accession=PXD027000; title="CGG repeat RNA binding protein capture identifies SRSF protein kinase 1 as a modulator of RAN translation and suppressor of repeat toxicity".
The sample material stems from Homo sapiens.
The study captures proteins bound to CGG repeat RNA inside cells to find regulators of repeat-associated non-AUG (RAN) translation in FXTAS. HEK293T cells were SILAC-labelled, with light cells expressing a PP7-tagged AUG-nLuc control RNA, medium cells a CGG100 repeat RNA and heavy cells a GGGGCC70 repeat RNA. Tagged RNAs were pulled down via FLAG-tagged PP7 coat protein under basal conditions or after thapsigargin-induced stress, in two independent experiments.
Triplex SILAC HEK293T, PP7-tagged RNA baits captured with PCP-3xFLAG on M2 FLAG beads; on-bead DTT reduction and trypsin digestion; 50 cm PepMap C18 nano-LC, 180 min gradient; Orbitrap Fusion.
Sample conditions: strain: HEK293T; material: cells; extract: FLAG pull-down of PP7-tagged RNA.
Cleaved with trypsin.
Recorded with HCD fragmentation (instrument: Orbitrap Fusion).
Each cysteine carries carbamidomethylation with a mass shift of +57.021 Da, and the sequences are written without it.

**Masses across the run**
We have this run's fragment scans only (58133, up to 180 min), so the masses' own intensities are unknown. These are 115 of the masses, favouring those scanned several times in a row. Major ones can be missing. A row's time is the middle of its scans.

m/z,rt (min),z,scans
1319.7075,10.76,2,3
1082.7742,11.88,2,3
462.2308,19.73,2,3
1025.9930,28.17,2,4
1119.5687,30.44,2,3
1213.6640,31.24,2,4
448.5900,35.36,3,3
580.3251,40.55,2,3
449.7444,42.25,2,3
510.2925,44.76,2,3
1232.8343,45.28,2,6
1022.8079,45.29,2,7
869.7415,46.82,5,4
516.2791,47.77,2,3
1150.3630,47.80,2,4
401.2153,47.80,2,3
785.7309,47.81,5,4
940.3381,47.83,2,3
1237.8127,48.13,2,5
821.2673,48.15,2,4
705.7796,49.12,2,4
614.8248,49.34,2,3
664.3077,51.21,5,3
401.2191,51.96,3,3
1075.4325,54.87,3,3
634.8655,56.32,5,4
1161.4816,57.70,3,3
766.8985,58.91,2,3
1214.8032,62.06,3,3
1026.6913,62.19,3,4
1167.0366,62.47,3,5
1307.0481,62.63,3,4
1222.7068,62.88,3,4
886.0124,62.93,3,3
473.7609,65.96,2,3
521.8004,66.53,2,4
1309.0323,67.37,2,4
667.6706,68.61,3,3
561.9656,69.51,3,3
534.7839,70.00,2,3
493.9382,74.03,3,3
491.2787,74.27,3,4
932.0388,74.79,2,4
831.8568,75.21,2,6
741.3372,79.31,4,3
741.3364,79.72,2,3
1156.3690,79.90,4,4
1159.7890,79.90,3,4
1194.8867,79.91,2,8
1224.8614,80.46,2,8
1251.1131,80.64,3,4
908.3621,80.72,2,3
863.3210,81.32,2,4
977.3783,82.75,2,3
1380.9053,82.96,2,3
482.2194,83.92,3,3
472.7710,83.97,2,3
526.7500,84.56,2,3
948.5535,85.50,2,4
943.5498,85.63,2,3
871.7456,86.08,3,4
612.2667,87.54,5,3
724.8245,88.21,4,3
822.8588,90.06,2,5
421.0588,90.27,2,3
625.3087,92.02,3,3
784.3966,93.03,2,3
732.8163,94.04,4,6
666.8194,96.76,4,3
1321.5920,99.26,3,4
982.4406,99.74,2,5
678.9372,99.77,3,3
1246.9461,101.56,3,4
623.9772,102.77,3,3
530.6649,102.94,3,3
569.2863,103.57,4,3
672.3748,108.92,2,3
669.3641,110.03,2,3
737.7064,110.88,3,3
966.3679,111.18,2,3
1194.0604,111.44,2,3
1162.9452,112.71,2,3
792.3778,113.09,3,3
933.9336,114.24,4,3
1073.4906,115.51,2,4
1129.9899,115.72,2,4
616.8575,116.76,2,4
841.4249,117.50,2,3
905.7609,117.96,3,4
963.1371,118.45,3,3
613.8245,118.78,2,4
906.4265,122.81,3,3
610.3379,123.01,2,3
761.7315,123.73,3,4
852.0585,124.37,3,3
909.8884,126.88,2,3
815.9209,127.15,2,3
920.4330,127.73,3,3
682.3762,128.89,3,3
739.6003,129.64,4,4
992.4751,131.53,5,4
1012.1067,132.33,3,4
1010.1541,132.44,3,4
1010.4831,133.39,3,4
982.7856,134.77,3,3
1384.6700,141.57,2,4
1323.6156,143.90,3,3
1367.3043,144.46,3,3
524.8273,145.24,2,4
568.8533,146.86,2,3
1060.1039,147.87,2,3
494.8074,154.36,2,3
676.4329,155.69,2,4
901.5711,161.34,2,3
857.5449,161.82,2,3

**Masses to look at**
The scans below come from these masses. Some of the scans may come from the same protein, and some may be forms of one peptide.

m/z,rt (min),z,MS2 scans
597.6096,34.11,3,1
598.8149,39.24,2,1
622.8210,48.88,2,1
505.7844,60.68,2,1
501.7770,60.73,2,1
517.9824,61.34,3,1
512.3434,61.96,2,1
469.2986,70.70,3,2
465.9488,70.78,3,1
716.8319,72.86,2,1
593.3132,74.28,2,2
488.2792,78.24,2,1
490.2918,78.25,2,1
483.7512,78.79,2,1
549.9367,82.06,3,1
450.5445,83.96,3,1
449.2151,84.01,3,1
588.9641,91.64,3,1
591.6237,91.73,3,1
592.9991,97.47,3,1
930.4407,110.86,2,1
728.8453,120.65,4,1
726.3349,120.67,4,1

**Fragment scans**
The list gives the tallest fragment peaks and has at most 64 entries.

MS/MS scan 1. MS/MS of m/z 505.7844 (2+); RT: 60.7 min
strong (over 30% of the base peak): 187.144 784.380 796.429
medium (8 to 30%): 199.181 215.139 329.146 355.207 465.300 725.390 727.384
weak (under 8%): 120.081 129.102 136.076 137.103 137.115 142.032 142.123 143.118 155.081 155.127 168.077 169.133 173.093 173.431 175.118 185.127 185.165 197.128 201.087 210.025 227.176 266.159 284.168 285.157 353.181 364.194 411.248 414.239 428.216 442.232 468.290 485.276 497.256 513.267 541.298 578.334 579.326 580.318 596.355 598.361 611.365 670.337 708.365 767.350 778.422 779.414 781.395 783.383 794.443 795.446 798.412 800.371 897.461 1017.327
Proposed sequence: TIAEQLAEK[Label:13C(6)15N(2)]
ID confidence: very strong
Protein: Probable ATP-dependent RNA helicase DDX46 (DDX46, Q7L014)
Assigned peaks: 155.13 y1, 284.17 y2, 355.21 y3, 468.29 y4, 725.39 y6, 796.43 y7, 215.14 b2, 137.12 y1-H2O, 266.16 y2-H2O, 578.33 y5-H2O, 579.33 y5-NH3, 708.37 y6-NH3, 778.42 y7-H2O, 197.13 b2-H2O, 187.14 a2, 173.09 int(AE-CO), 185.13 int(IA), 201.09 int(AE), 329.15 int(AEQ), 442.23 int(IAEQ)

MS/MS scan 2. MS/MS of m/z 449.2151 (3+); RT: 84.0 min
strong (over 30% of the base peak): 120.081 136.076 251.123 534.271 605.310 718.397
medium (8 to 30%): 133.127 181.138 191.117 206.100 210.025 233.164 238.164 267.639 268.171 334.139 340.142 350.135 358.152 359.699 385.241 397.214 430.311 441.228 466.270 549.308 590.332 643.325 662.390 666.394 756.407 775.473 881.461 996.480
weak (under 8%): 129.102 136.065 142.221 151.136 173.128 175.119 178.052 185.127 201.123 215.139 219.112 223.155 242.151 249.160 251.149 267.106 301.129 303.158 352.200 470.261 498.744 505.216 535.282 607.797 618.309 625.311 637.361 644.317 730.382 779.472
Proposed sequence: MFADYLAHESR[Label:13C(6)]
ID confidence: very strong
Protein: Coatomer subunit epsilon (COPE, O14579)
Assigned peaks: 181.14 y1, 268.17 y2, 397.21 y3, 534.27 y4, 267.64 y4²⁺, 605.31 y5, 303.16 y5²⁺, 718.40 y6, 359.70 y6²⁺, 881.46 y7, 441.23 y7²⁺, 996.48 y8, 498.74 y8²⁺, 607.80 y10²⁺, 251.15 y2-NH3, 251.12 a2, 185.13 int(LA), 191.12 int(FA-CO), 219.11 int(FA), 267.11 int(HE), 334.14 int(FAD), 350.14 int(ADY), 120.08 F immonium, 136.08 Y immonium

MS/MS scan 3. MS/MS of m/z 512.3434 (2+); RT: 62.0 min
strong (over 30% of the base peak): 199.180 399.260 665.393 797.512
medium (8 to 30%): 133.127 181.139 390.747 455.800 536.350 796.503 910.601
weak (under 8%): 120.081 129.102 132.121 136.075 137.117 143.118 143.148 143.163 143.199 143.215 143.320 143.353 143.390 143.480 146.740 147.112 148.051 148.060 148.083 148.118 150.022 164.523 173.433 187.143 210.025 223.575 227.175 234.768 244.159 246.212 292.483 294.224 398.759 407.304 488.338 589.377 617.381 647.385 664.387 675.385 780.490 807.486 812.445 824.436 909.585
Proposed sequence: LIK[Label:2H(4)]EELIR[Label:13C(6)]
ID confidence: very strong
Protein: Probable ATP-dependent RNA helicase DDX46 (DDX46, Q7L014) (or a close relative)
Assigned peaks: 181.14 y1, 294.22 y2, 407.30 y3, 536.35 y4, 665.39 y5, 797.51 y6, 399.26 y6²⁺, 910.60 y7, 455.80 y7²⁺, 227.18 b2, 488.34 b4, 617.38 b5, 647.39 y5-H2O, 780.49 y6-NH3, 390.75 y6-NH3²⁺, 199.18 a2, 246.21 int(IK[Label:2H(4)])

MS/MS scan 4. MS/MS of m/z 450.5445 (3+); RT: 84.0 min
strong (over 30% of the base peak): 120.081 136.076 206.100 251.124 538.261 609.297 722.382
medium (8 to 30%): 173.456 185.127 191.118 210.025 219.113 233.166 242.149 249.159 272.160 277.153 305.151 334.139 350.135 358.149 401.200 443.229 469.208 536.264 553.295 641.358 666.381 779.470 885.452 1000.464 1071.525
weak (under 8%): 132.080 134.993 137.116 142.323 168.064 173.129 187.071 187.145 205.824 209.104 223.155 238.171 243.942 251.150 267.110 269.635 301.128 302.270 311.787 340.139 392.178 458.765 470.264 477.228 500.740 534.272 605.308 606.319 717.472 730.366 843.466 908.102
Against scan 2, this peptide measures about 3.99 Da heavier. Shifted by that mass, divided by the ion's charge: scan 2's y1 to 185.13, y2 to 272.16, y3 to 401.20, y4 to 538.26, y4²⁺ to 269.64.
Proposed sequence: MFADYLAHESR[Label:13C(6)15N(4)]
ID confidence: very strong
Protein: Coatomer subunit epsilon (COPE, O14579)
Assigned peaks: 185.13 y1, 272.16 y2, 401.20 y3, 538.26 y4, 269.64 y4²⁺, 609.30 y5, 305.15 y5²⁺, 722.38 y6, 885.45 y7, 443.23 y7²⁺, 1000.46 y8, 500.74 y8²⁺, 1071.53 y9, 536.26 y9²⁺, 251.12 a2, 187.07 int(AD), 191.12 int(FA-CO), 209.10 int(AH), 219.11 int(FA), 249.16 int(YL-CO), 267.11 int(HE), 277.15 int(YL), 334.14 int(FAD), 350.14 int(ADY), 120.08 F immonium, 136.08 Y immonium

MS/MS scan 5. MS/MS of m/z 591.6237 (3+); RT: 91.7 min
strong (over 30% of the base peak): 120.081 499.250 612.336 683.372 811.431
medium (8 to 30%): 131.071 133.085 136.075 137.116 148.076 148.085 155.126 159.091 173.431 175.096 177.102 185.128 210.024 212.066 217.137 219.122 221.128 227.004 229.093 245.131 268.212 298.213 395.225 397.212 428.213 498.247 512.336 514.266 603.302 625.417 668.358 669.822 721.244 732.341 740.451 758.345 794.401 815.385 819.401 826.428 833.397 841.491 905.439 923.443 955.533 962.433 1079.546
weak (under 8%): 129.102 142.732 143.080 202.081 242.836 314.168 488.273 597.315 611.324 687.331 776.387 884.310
Proposed sequence: GFK[Label:13C(6)15N(2)]FDETEQALANER[Label:13C(6)15N(4)]
ID confidence: very strong
Protein: Probable ATP-dependent RNA helicase DDX46 (DDX46, Q7L014)
Assigned peaks: 185.13 y1, 314.17 y2, 428.21 y3, 499.25 y4, 612.34 y5, 683.37 y6, 811.43 y7, 488.27 b4, 603.30 b5, 732.34 b6, 833.40 b7, 962.43 b8, 794.40 y7-NH3, 397.21 y7-H2O²⁺, 923.44 y8-NH3, 815.39 b7-H2O, 177.10 a2, 120.08 F immonium

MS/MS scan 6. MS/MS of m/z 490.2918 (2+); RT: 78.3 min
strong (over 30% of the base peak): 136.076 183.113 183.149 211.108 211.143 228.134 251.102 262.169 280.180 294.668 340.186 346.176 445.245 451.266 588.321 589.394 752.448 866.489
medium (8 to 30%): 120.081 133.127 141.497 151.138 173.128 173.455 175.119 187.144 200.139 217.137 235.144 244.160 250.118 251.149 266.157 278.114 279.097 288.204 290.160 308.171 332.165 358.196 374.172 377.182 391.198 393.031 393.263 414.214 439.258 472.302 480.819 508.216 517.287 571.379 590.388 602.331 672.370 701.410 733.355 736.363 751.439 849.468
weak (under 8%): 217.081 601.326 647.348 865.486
Proposed sequence: LNYVPLEK[Label:2H(4)]
ID confidence: very strong
Protein: Probable ATP-dependent RNA helicase DDX46 (DDX46, Q7L014)
Assigned peaks: 151.14 y1, 280.18 y2, 393.26 y3, 752.45 y6, 866.49 y7, 228.13 b2, 391.20 b3, 133.13 y1-H2O, 262.17 y2-H2O, 472.30 y4-H2O, 571.38 y5-H2O, 849.47 y7-NH3, 211.11 b2-NH3, 374.17 b3-NH3, 200.14 a2, 340.19 int(PLE), 377.18 int(NYV), 439.26 int(VPLE), 136.08 Y immonium

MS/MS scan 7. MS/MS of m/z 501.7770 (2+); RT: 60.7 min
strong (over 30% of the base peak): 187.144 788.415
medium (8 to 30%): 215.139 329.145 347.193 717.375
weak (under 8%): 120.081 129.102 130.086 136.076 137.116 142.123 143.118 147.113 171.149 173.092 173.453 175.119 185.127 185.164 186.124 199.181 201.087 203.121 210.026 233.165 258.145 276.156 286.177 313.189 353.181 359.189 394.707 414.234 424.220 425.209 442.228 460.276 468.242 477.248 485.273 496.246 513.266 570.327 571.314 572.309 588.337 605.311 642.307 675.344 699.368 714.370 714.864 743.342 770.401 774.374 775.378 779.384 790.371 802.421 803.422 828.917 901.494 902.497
Compared with scan 1, this peptide measures about 8.01 Da lighter. Recurring here: scan 1's b2. Shifted by that mass: scan 1's y1 to 147.11, y2 to 276.16, y3 to 347.19, y4 to 460.28, y6 to 717.38.
Proposed sequence: TIAEQLAEK
ID confidence: very strong
Protein: Probable ATP-dependent RNA helicase DDX46 (DDX46, Q7L014)
Assigned peaks: 147.11 y1, 276.16 y2, 347.19 y3, 460.28 y4, 588.34 y5, 717.38 y6, 359.19 y6²⁺, 788.42 y7, 394.71 y7²⁺, 901.49 y8, 215.14 b2, 286.18 b3, 129.10 y1-H2O, 130.09 y1-NH3, 258.15 y2-H2O, 570.33 y5-H2O, 571.31 y5-NH3, 699.37 y6-H2O, 770.40 y7-H2O, 187.14 a2, 173.09 int(AE-CO), 185.13 int(IA), 201.09 int(AE), 313.19 int(QLA), 329.15 int(AEQ), 442.23 int(IAEQ)

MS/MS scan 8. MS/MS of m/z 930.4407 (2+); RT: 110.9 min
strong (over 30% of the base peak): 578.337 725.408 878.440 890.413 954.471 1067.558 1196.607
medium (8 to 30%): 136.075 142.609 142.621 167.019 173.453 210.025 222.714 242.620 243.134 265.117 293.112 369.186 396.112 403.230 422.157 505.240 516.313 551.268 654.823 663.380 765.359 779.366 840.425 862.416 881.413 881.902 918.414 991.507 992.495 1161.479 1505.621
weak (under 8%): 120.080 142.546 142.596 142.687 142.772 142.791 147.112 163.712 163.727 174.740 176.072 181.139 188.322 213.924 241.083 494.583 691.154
Proposed sequence: YEEELEINDFPQTAR[Label:13C(6)]
ID confidence: very strong
Protein: Probable ATP-dependent RNA helicase DDX46 (DDX46, Q7L014)
Assigned peaks: 181.14 y1, 578.34 y5, 725.41 y6, 840.43 y7, 954.47 y8, 1067.56 y9, 1196.61 y10, 293.11 b2, 422.16 b3, 265.12 a2, 120.08 F immonium, 136.08 Y immonium

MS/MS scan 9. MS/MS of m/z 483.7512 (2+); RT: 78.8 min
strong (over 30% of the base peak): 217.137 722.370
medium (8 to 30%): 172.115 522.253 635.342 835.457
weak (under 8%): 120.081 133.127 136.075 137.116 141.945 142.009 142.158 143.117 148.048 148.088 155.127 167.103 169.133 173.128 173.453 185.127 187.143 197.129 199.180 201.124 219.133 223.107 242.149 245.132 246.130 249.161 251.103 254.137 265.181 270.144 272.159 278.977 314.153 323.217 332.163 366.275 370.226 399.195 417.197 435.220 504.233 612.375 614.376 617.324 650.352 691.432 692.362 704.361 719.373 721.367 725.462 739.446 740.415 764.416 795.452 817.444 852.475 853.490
Proposed sequence: MISLSYSR[Label:13C(6)15N(4)]
ID confidence: very strong
Protein: 26S proteasome non-ATPase regulatory subunit 3 (PSMD3, O43242)
Assigned peaks: 185.13 y1, 272.16 y2, 435.22 y3, 522.25 y4, 635.34 y5, 722.37 y6, 835.46 y7, 245.13 b2, 332.16 b3, 617.32 y5-H2O, 704.36 y6-H2O, 817.44 y7-H2O, 314.15 b3-H2O, 217.14 a2, 173.13 int(IS-CO), 201.12 int(IS), 223.11 int(SY-CO), 251.10 int(SY), 136.08 Y immonium

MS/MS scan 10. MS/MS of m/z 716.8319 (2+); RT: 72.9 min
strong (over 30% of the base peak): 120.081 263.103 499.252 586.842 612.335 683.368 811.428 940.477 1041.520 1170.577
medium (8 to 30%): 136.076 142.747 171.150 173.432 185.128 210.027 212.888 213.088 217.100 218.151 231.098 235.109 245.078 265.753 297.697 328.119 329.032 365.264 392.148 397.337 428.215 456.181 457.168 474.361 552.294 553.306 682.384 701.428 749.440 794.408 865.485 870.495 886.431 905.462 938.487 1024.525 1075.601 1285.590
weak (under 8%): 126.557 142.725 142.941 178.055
Compared with scan 5, this peptide measures about 340.20 Da lighter. Shared peaks include that scan's y1, y3, y4, y5, y6 and y7. Moved by the same mass: scan 5's b5 to 263.10 (b2 here), b6 to 392.15 (b3 here).
Proposed sequence: FDETEQALANER[Label:13C(6)15N(4)]
ID confidence: very strong
Protein: Probable ATP-dependent RNA helicase DDX46 (DDX46, Q7L014)
Assigned peaks: 185.13 y1, 428.22 y3, 499.25 y4, 612.34 y5, 683.37 y6, 811.43 y7, 940.48 y8, 1041.52 y9, 1170.58 y10, 1285.59 y11, 263.10 b2, 392.15 b3, 794.41 y7-NH3, 235.11 a2, 213.09 int(ET-H2O), 231.10 int(ET), 245.08 int(DE), 120.08 F immonium

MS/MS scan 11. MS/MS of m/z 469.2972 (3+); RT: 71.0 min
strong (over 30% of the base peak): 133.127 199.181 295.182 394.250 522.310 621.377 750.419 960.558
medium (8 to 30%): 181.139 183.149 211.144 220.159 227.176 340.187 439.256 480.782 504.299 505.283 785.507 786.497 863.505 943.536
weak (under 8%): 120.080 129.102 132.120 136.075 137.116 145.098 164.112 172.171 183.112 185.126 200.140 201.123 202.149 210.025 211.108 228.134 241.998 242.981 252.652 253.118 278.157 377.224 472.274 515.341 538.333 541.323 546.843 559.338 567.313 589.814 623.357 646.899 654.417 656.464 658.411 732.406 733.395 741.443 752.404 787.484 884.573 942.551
Proposed sequence: ILSK[Label:2H(4)]PIEVQVGGR[Label:13C(6)]
ID confidence: very strong
Protein: Probable ATP-dependent RNA helicase DDX46 (DDX46, Q7L014)
Assigned peaks: 181.14 y1, 295.18 y3, 394.25 y4, 522.31 y5, 621.38 y6, 750.42 y7, 863.51 y8, 960.56 y9, 480.78 y9²⁺, 546.84 y10²⁺, 646.90 y12²⁺, 227.18 b2, 656.46 b6, 785.51 b7, 884.57 b8, 164.11 y1-NH3, 278.16 y3-NH3, 377.22 y4-NH3, 505.28 y5-NH3, 732.41 y7-H2O, 733.40 y7-NH3, 942.55 y9-H2O, 943.54 y9-NH3, 472.27 y9-NH3²⁺, 538.33 y10-NH3²⁺, 199.18 a2, 183.11 int(LS-H2O), 183.15 int(PI-CO), 200.14 int(VQ-CO), 201.12 int(LS), 202.15 int(SK[Label:2H(4)]-H2O), 211.14 int(PI), 220.16 int(SK[Label:2H(4)]), 228.13 int(VQ), 340.19 int(PIE), 439.26 int(PIEV), 567.31 int(PIEVQ)

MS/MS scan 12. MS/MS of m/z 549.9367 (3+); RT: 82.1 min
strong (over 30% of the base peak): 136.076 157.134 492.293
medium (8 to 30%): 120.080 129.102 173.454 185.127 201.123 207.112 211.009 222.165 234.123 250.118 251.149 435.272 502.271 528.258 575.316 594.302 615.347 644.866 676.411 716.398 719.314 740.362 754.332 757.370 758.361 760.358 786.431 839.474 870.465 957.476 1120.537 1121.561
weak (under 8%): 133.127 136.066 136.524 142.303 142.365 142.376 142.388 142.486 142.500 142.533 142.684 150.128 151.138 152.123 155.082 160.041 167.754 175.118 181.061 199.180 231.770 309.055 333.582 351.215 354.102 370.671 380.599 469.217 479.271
Proposed sequence: NYLHYSLYDQAEK[Label:2H(4)]
ID confidence: very strong
Protein: 26S proteasome non-ATPase regulatory subunit 3 (PSMD3, O43242)
Assigned peaks: 151.14 y1, 351.22 y3, 479.27 y4, 594.30 y5, 757.37 y6, 870.47 y7, 957.48 y8, 1120.54 y9, 528.26 b4, 133.13 y1-H2O, 370.67 y6-NH3²⁺, 758.36 y12-H2O²⁺, 250.12 a2, 136.08 Y immonium

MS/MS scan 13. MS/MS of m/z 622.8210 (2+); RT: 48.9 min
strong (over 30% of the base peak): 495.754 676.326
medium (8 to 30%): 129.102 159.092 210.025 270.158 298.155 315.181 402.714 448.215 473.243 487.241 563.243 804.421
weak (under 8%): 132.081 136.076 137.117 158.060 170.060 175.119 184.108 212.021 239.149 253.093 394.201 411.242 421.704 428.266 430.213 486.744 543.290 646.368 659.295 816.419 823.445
Proposed sequence: SAGITGMSHRAR picked at isotope +1
ID confidence: weak
Assigned peaks: 175.12 y1, 543.29 y10²⁺, 487.24 b6

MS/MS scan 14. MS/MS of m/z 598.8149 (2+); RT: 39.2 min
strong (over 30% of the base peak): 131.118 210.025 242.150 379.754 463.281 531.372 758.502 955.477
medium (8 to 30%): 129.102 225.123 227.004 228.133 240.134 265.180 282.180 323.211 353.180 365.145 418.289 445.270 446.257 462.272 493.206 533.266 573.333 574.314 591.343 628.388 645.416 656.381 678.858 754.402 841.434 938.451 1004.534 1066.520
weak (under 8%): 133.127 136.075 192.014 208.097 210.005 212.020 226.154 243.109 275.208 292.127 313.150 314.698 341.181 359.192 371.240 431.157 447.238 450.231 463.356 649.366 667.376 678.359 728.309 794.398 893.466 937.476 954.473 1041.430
Proposed sequence: LQNSYQPTNK[Label:2H(4)]
ID confidence: very strong
Protein: Probable ATP-dependent RNA helicase DDX46 (DDX46, Q7L014)
Assigned peaks: 265.18 y2, 463.28 y4, 591.34 y5, 754.40 y6, 841.43 y7, 955.48 y8, 242.15 b2, 133.13 y1-H2O, 445.27 y4-H2O, 446.26 y4-NH3, 573.33 y5-H2O, 574.31 y5-NH3, 938.45 y8-NH3, 533.27 y9-H2O²⁺, 225.12 b2-NH3, 313.15 int(PTN), 365.15 int(NSY), 493.21 int(QNSY), 136.08 Y immonium

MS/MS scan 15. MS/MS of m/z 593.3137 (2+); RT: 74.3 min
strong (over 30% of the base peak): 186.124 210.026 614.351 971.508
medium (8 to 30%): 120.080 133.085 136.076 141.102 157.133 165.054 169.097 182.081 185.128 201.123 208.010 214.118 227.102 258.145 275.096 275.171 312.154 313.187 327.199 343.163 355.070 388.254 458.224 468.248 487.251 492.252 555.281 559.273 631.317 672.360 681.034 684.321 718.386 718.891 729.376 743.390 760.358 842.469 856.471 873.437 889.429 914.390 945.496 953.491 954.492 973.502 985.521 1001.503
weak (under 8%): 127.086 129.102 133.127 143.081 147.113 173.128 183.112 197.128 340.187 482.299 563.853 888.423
Proposed sequence: AIQLEYSEAR[Label:13C(6)]
ID confidence: moderate
Protein: 26S proteasome non-ATPase regulatory subunit 3 (PSMD3, O43242), if the peptide is right
Assigned peaks: 468.25 y4, 631.32 y5, 760.36 y6, 873.44 y7, 1001.50 y8, 185.13 b2, 313.19 b3, 718.39 b6, 492.25 y8-H2O²⁺, 157.13 a2, 136.08 Y immonium

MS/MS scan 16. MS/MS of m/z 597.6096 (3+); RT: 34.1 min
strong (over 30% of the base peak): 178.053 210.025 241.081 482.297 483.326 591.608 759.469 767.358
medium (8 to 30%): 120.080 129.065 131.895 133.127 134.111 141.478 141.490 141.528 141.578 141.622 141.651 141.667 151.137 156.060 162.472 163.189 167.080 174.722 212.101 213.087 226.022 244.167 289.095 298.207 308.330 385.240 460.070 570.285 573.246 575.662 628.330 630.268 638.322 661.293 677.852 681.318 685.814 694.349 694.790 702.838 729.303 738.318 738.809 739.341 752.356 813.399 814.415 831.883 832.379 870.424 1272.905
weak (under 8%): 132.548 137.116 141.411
Proposed sequence: QEEER[Label:13C(6)]QDGGQNESFK[Label:2H(4)]
ID confidence: very strong
Protein: Probable ATP-dependent RNA helicase DDX46 (DDX46, Q7L014)
Assigned peaks: 151.14 y1, 298.21 y2, 385.24 y3, 628.33 y5, 813.40 y7, 870.42 y8, 638.32 y11²⁺, 702.84 y12²⁺, 767.36 y13²⁺, 831.88 y14²⁺, 133.13 y1-H2O, 134.11 y1-NH3, 241.08 b2-NH3, 661.29 b5-NH3, 573.25 b10-H2O²⁺, 630.27 b11-H2O²⁺, 694.79 b12-H2O²⁺, 738.32 b13-H2O²⁺, 738.81 b13-NH3²⁺, 591.61 parent-H2O³⁺, 120.08 F immonium, 832.38 y14²⁺ M+1

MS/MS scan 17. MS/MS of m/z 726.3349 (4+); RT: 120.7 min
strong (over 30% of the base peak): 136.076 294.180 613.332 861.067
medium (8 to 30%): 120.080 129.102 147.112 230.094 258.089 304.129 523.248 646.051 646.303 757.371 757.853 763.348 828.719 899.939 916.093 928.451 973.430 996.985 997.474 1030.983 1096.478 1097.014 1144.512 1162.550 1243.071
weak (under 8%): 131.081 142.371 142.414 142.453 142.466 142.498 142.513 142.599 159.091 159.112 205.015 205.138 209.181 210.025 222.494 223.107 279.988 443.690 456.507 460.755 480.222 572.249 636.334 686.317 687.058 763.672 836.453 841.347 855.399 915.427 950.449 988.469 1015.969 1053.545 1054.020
Proposed sequence: ASYPCMSLHGGIDQYDRDSIINDFK
ID confidence: very strong
Protein: Probable ATP-dependent RNA helicase DDX46 (DDX46, Q7L014)
Assigned peaks: 147.11 y1, 294.18 y2, 523.25 y4, 636.33 y5, 836.45 y7, 757.37 y12²⁺, 899.94 y15²⁺, 928.45 y16²⁺, 996.99 y17²⁺, 1097.01 y19²⁺, 1162.55 y20²⁺, 828.72 y21³⁺, 861.07 y22³⁺, 646.05 y22⁴⁺, 915.43 y23³⁺, 129.10 y1-H2O, 988.47 y17-NH3²⁺, 304.13 b3-H2O, 572.25 b11-H2O²⁺, 131.08 a2, 230.09 int(PC-CO), 258.09 int(PC), 120.08 F immonium, 136.08 Y immonium, 646.30 y22⁴⁺ M+1

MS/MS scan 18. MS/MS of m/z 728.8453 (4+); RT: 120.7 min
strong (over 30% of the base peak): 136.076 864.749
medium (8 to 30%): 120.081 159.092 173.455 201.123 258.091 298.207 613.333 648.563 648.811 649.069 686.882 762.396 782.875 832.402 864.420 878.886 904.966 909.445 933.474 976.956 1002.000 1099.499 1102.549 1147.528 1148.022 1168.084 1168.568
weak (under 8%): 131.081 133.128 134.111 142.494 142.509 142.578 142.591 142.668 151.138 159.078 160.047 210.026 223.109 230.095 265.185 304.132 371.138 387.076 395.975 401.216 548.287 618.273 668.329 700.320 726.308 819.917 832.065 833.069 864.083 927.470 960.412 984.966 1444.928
Against scan 17, this peptide measures about 10.04 Da heavier. Moved by the same mass, divided by the ion's charge: scan 17's y12²⁺ to 762.40, y15²⁺ to 904.97, y16²⁺ to 933.47, y17²⁺ to 1002.00, y21³⁺ to 832.07.
Proposed sequence: ASYPCMSLHGGIDQYDR[Label:13C(6)]DSIINDFK[Label:2H(4)]
ID confidence: strong
Protein: Probable ATP-dependent RNA helicase DDX46 (DDX46, Q7L014)
Assigned peaks: 151.14 y1, 298.21 y2, 762.40 y12²⁺, 819.92 y13²⁺, 904.97 y15²⁺, 933.47 y16²⁺, 1002.00 y17²⁺, 668.33 y17³⁺, 832.07 y21³⁺, 864.42 y22³⁺, 648.56 y22⁴⁺, 159.08 b2, 133.13 y1-H2O, 134.11 y1-NH3, 304.13 b3-H2O, 131.08 a2, 726.31 int(PCMSLH), 120.08 F immonium, 136.08 Y immonium, 648.81 y22⁴⁺ M+1, 864.75 y22³⁺ M+1

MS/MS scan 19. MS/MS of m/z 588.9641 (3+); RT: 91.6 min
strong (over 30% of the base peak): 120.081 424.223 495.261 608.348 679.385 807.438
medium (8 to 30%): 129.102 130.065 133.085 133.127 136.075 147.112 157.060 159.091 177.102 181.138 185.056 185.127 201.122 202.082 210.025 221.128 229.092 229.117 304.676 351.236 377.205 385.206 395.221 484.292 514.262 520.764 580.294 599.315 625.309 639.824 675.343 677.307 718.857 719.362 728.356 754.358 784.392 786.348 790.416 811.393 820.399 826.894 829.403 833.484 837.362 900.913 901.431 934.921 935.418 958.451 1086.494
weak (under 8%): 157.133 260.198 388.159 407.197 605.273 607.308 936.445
Proposed sequence: GFK[Label:2H(4)]FDETEQALANER[Label:13C(6)]
ID confidence: very strong
Protein: Probable ATP-dependent RNA helicase DDX46 (DDX46, Q7L014)
Assigned peaks: 181.14 y1, 424.22 y3, 495.26 y4, 608.35 y5, 304.68 y5²⁺, 679.39 y6, 807.44 y7, 484.29 b4, 599.32 b5, 728.36 b6, 829.40 b7, 958.45 b8, 1086.49 b9, 407.20 y3-NH3, 790.42 y7-NH3, 395.22 y7-H2O²⁺, 811.39 b7-H2O, 719.36 b13-H2O²⁺, 177.10 a2, 157.13 int(AL-CO), 185.13 int(AL), 120.08 F immonium

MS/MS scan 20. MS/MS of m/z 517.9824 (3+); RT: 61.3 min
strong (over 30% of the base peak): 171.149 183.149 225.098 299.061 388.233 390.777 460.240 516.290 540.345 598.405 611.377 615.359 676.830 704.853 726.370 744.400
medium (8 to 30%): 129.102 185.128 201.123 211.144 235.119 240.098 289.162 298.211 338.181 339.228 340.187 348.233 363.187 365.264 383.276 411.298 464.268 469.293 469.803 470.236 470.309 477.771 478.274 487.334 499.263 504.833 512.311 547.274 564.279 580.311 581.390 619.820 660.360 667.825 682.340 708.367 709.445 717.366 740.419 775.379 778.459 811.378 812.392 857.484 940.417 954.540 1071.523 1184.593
Proposed sequence: RILSKPIEVQVGGR
ID confidence: very strong
Protein: Probable ATP-dependent RNA helicase DDX46 (DDX46, Q7L014)
Assigned peaks: 289.16 y3, 388.23 y4, 516.29 y5, 615.36 y6, 744.40 y7, 857.48 y8, 954.54 y9, 477.77 y9²⁺, 383.28 b3, 470.31 b4, 598.41 b5, 348.23 b6²⁺, 469.29 b8²⁺, 499.26 y5-NH3, 365.26 b3-H2O, 339.23 b6-H2O²⁺, 512.31 parent-NH3³⁺, 340.19 int(PIE), 478.27 y9²⁺ M+1
Probable second peptide in the scan: SHILEQHPHTLDLSPSEK/4 at m/z 517.77, with 225.10 b2, 338.18 b3, 363.19 y3, 460.24 y4, 547.27 y5, 580.31 b5, 660.36 y6, 708.37 b6, 775.38 y7

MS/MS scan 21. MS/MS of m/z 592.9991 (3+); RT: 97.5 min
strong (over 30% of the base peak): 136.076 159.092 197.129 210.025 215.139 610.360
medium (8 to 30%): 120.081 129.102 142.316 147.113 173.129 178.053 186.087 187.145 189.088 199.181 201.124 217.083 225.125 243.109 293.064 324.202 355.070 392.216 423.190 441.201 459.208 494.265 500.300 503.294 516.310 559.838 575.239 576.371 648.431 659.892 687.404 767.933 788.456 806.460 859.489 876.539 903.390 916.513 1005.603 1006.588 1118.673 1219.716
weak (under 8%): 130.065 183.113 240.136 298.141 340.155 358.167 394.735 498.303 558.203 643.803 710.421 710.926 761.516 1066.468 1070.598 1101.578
Proposed sequence: ELDTVTLEDIK[Label:2H(4)]EHVK[Label:2H(4)]
ID confidence: very strong
Protein: 26S proteasome non-ATPase regulatory subunit 3 (PSMD3, O43242)
Assigned peaks: 516.31 y4, 648.43 y5, 761.52 y6, 876.54 y7, 503.29 y8²⁺, 1118.67 y9, 559.84 y9²⁺, 1219.72 y10, 610.36 y10²⁺, 659.89 y11²⁺, 710.42 y12²⁺, 767.93 y13²⁺, 358.17 b3, 459.21 b4, 498.30 y4-H2O, 225.13 b2-H2O, 340.16 b3-H2O, 441.20 b4-H2O, 215.14 a2, 710.93 y12²⁺ M+1

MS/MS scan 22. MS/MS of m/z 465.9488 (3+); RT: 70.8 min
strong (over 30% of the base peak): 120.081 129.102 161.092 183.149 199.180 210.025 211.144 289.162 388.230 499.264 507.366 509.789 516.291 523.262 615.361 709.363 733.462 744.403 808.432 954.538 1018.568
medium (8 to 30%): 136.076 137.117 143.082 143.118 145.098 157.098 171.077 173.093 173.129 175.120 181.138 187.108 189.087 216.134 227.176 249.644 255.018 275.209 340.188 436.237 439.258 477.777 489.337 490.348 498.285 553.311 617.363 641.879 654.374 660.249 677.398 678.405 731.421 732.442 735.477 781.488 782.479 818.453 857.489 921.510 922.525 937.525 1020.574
Against scan 20, the neutral mass is about 156.10 Da lighter. Recurring here: scan 20's y3, y4, y5, y6, y7, y8, y9 and y9²⁺. Moved by the same mass: that scan's b3 to 227.18 (b2 here).
Proposed sequence: ILSKPIEVQVGGR
ID confidence: very strong
Protein: Probable ATP-dependent RNA helicase DDX46 (DDX46, Q7L014)
Assigned peaks: 175.12 y1, 289.16 y3, 388.23 y4, 516.29 y5, 615.36 y6, 744.40 y7, 857.49 y8, 954.54 y9, 477.78 y9²⁺, 641.88 y12²⁺, 227.18 b2, 781.49 b7, 499.26 y5-NH3, 937.53 y9-NH3, 199.18 a2, 340.19 int(PIE), 439.26 int(PIEV)

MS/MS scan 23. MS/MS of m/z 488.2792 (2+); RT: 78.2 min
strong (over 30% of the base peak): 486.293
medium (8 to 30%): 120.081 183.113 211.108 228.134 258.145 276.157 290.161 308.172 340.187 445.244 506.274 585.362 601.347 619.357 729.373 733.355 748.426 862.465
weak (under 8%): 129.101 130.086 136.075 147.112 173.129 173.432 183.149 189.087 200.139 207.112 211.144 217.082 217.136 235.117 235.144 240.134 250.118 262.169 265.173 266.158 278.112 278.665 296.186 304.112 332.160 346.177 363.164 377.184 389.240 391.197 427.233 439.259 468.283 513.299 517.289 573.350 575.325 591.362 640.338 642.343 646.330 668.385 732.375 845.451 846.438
Against scan 6, the neutral mass is about 4.03 Da lighter. Shared peaks include scan 6's b2 and b3. Moved by the same mass: scan 6's y1 to 147.11, y2 to 276.16, y3 to 389.24, y6 to 748.43, y7 to 862.47.
Proposed sequence: LNYVPLEK
ID confidence: very strong
Protein: Probable ATP-dependent RNA helicase DDX46 (DDX46, Q7L014)
Assigned peaks: 147.11 y1, 276.16 y2, 389.24 y3, 486.29 y4, 585.36 y5, 748.43 y6, 862.47 y7, 228.13 b2, 391.20 b3, 129.10 y1-H2O, 130.09 y1-NH3, 258.15 y2-H2O, 468.28 y4-H2O, 845.45 y7-NH3, 211.11 b2-NH3, 200.14 a2, 183.15 int(PL-CO), 211.14 int(PL), 250.12 int(NY-CO), 278.11 int(NY), 340.19 int(PLE), 377.18 int(NYV), 136.08 Y immonium

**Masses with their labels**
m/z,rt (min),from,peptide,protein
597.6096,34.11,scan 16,QEEER[Label:13C(6)]QDGGQNESFK[Label:2H(4)],DDX46
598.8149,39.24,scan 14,LQNSYQPTNK[Label:2H(4)],DDX46
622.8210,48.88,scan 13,SAGITGMSHRAR picked at isotope +1 (only a guess),-
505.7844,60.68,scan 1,TIAEQLAEK[Label:13C(6)15N(2)],DDX46
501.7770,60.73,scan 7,TIAEQLAEK,DDX46
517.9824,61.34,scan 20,RILSKPIEVQVGGR,DDX46
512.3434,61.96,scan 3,LIK[Label:2H(4)]EELIR[Label:13C(6)],DDX46 (or a close relative)
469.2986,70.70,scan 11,ILSK[Label:2H(4)]PIEVQVGGR[Label:13C(6)],DDX46
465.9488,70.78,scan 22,ILSKPIEVQVGGR,DDX46
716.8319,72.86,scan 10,FDETEQALANER[Label:13C(6)15N(4)],DDX46
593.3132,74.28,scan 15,AIQLEYSEAR[Label:13C(6)] (uncertain),"PSMD3, if the peptide is right"
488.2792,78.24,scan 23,LNYVPLEK,DDX46
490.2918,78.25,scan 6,LNYVPLEK[Label:2H(4)],DDX46
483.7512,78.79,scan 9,MISLSYSR[Label:13C(6)15N(4)],PSMD3
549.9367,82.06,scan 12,NYLHYSLYDQAEK[Label:2H(4)],PSMD3
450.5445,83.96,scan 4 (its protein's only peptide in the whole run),MFADYLAHESR[Label:13C(6)15N(4)],COPE (rests on one peptide)
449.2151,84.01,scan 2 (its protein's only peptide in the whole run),MFADYLAHESR[Label:13C(6)],COPE (rests on one peptide)
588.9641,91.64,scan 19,GFK[Label:2H(4)]FDETEQALANER[Label:13C(6)],DDX46
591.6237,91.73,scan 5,GFK[Label:13C(6)15N(2)]FDETEQALANER[Label:13C(6)15N(4)],DDX46
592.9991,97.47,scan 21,ELDTVTLEDIK[Label:2H(4)]EHVK[Label:2H(4)],PSMD3
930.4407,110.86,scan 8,YEEELEINDFPQTAR[Label:13C(6)],DDX46
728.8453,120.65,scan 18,ASYPCMSLHGGIDQYDR[Label:13C(6)]DSIINDFK[Label:2H(4)],DDX46
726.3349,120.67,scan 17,ASYPCMSLHGGIDQYDRDSIINDFK,DDX46

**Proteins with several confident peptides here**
- Scans 1, 3, 5, 6, 7, 8, 10, 11, 14, 16, 17, 18, 19, 20, 22 and 23: 11 peptides of Probable ATP-dependent RNA helicase DDX46 (DDX46, Q7L014). These scans cover residues 573-586, 642-666, 777-791, 895-903, 908-930, 932-946 and 1008-1025 of its 1031 residues. 1 of the peptides could also come from a close relative.
- Scans 9, 12 and 21: 3 peptides of 26S proteasome non-ATPase regulatory subunit 3 (PSMD3, O43242). These scans cover residues 66-80, 257-269 and 409-416 of its 534 residues. Scan 15 may belong here too.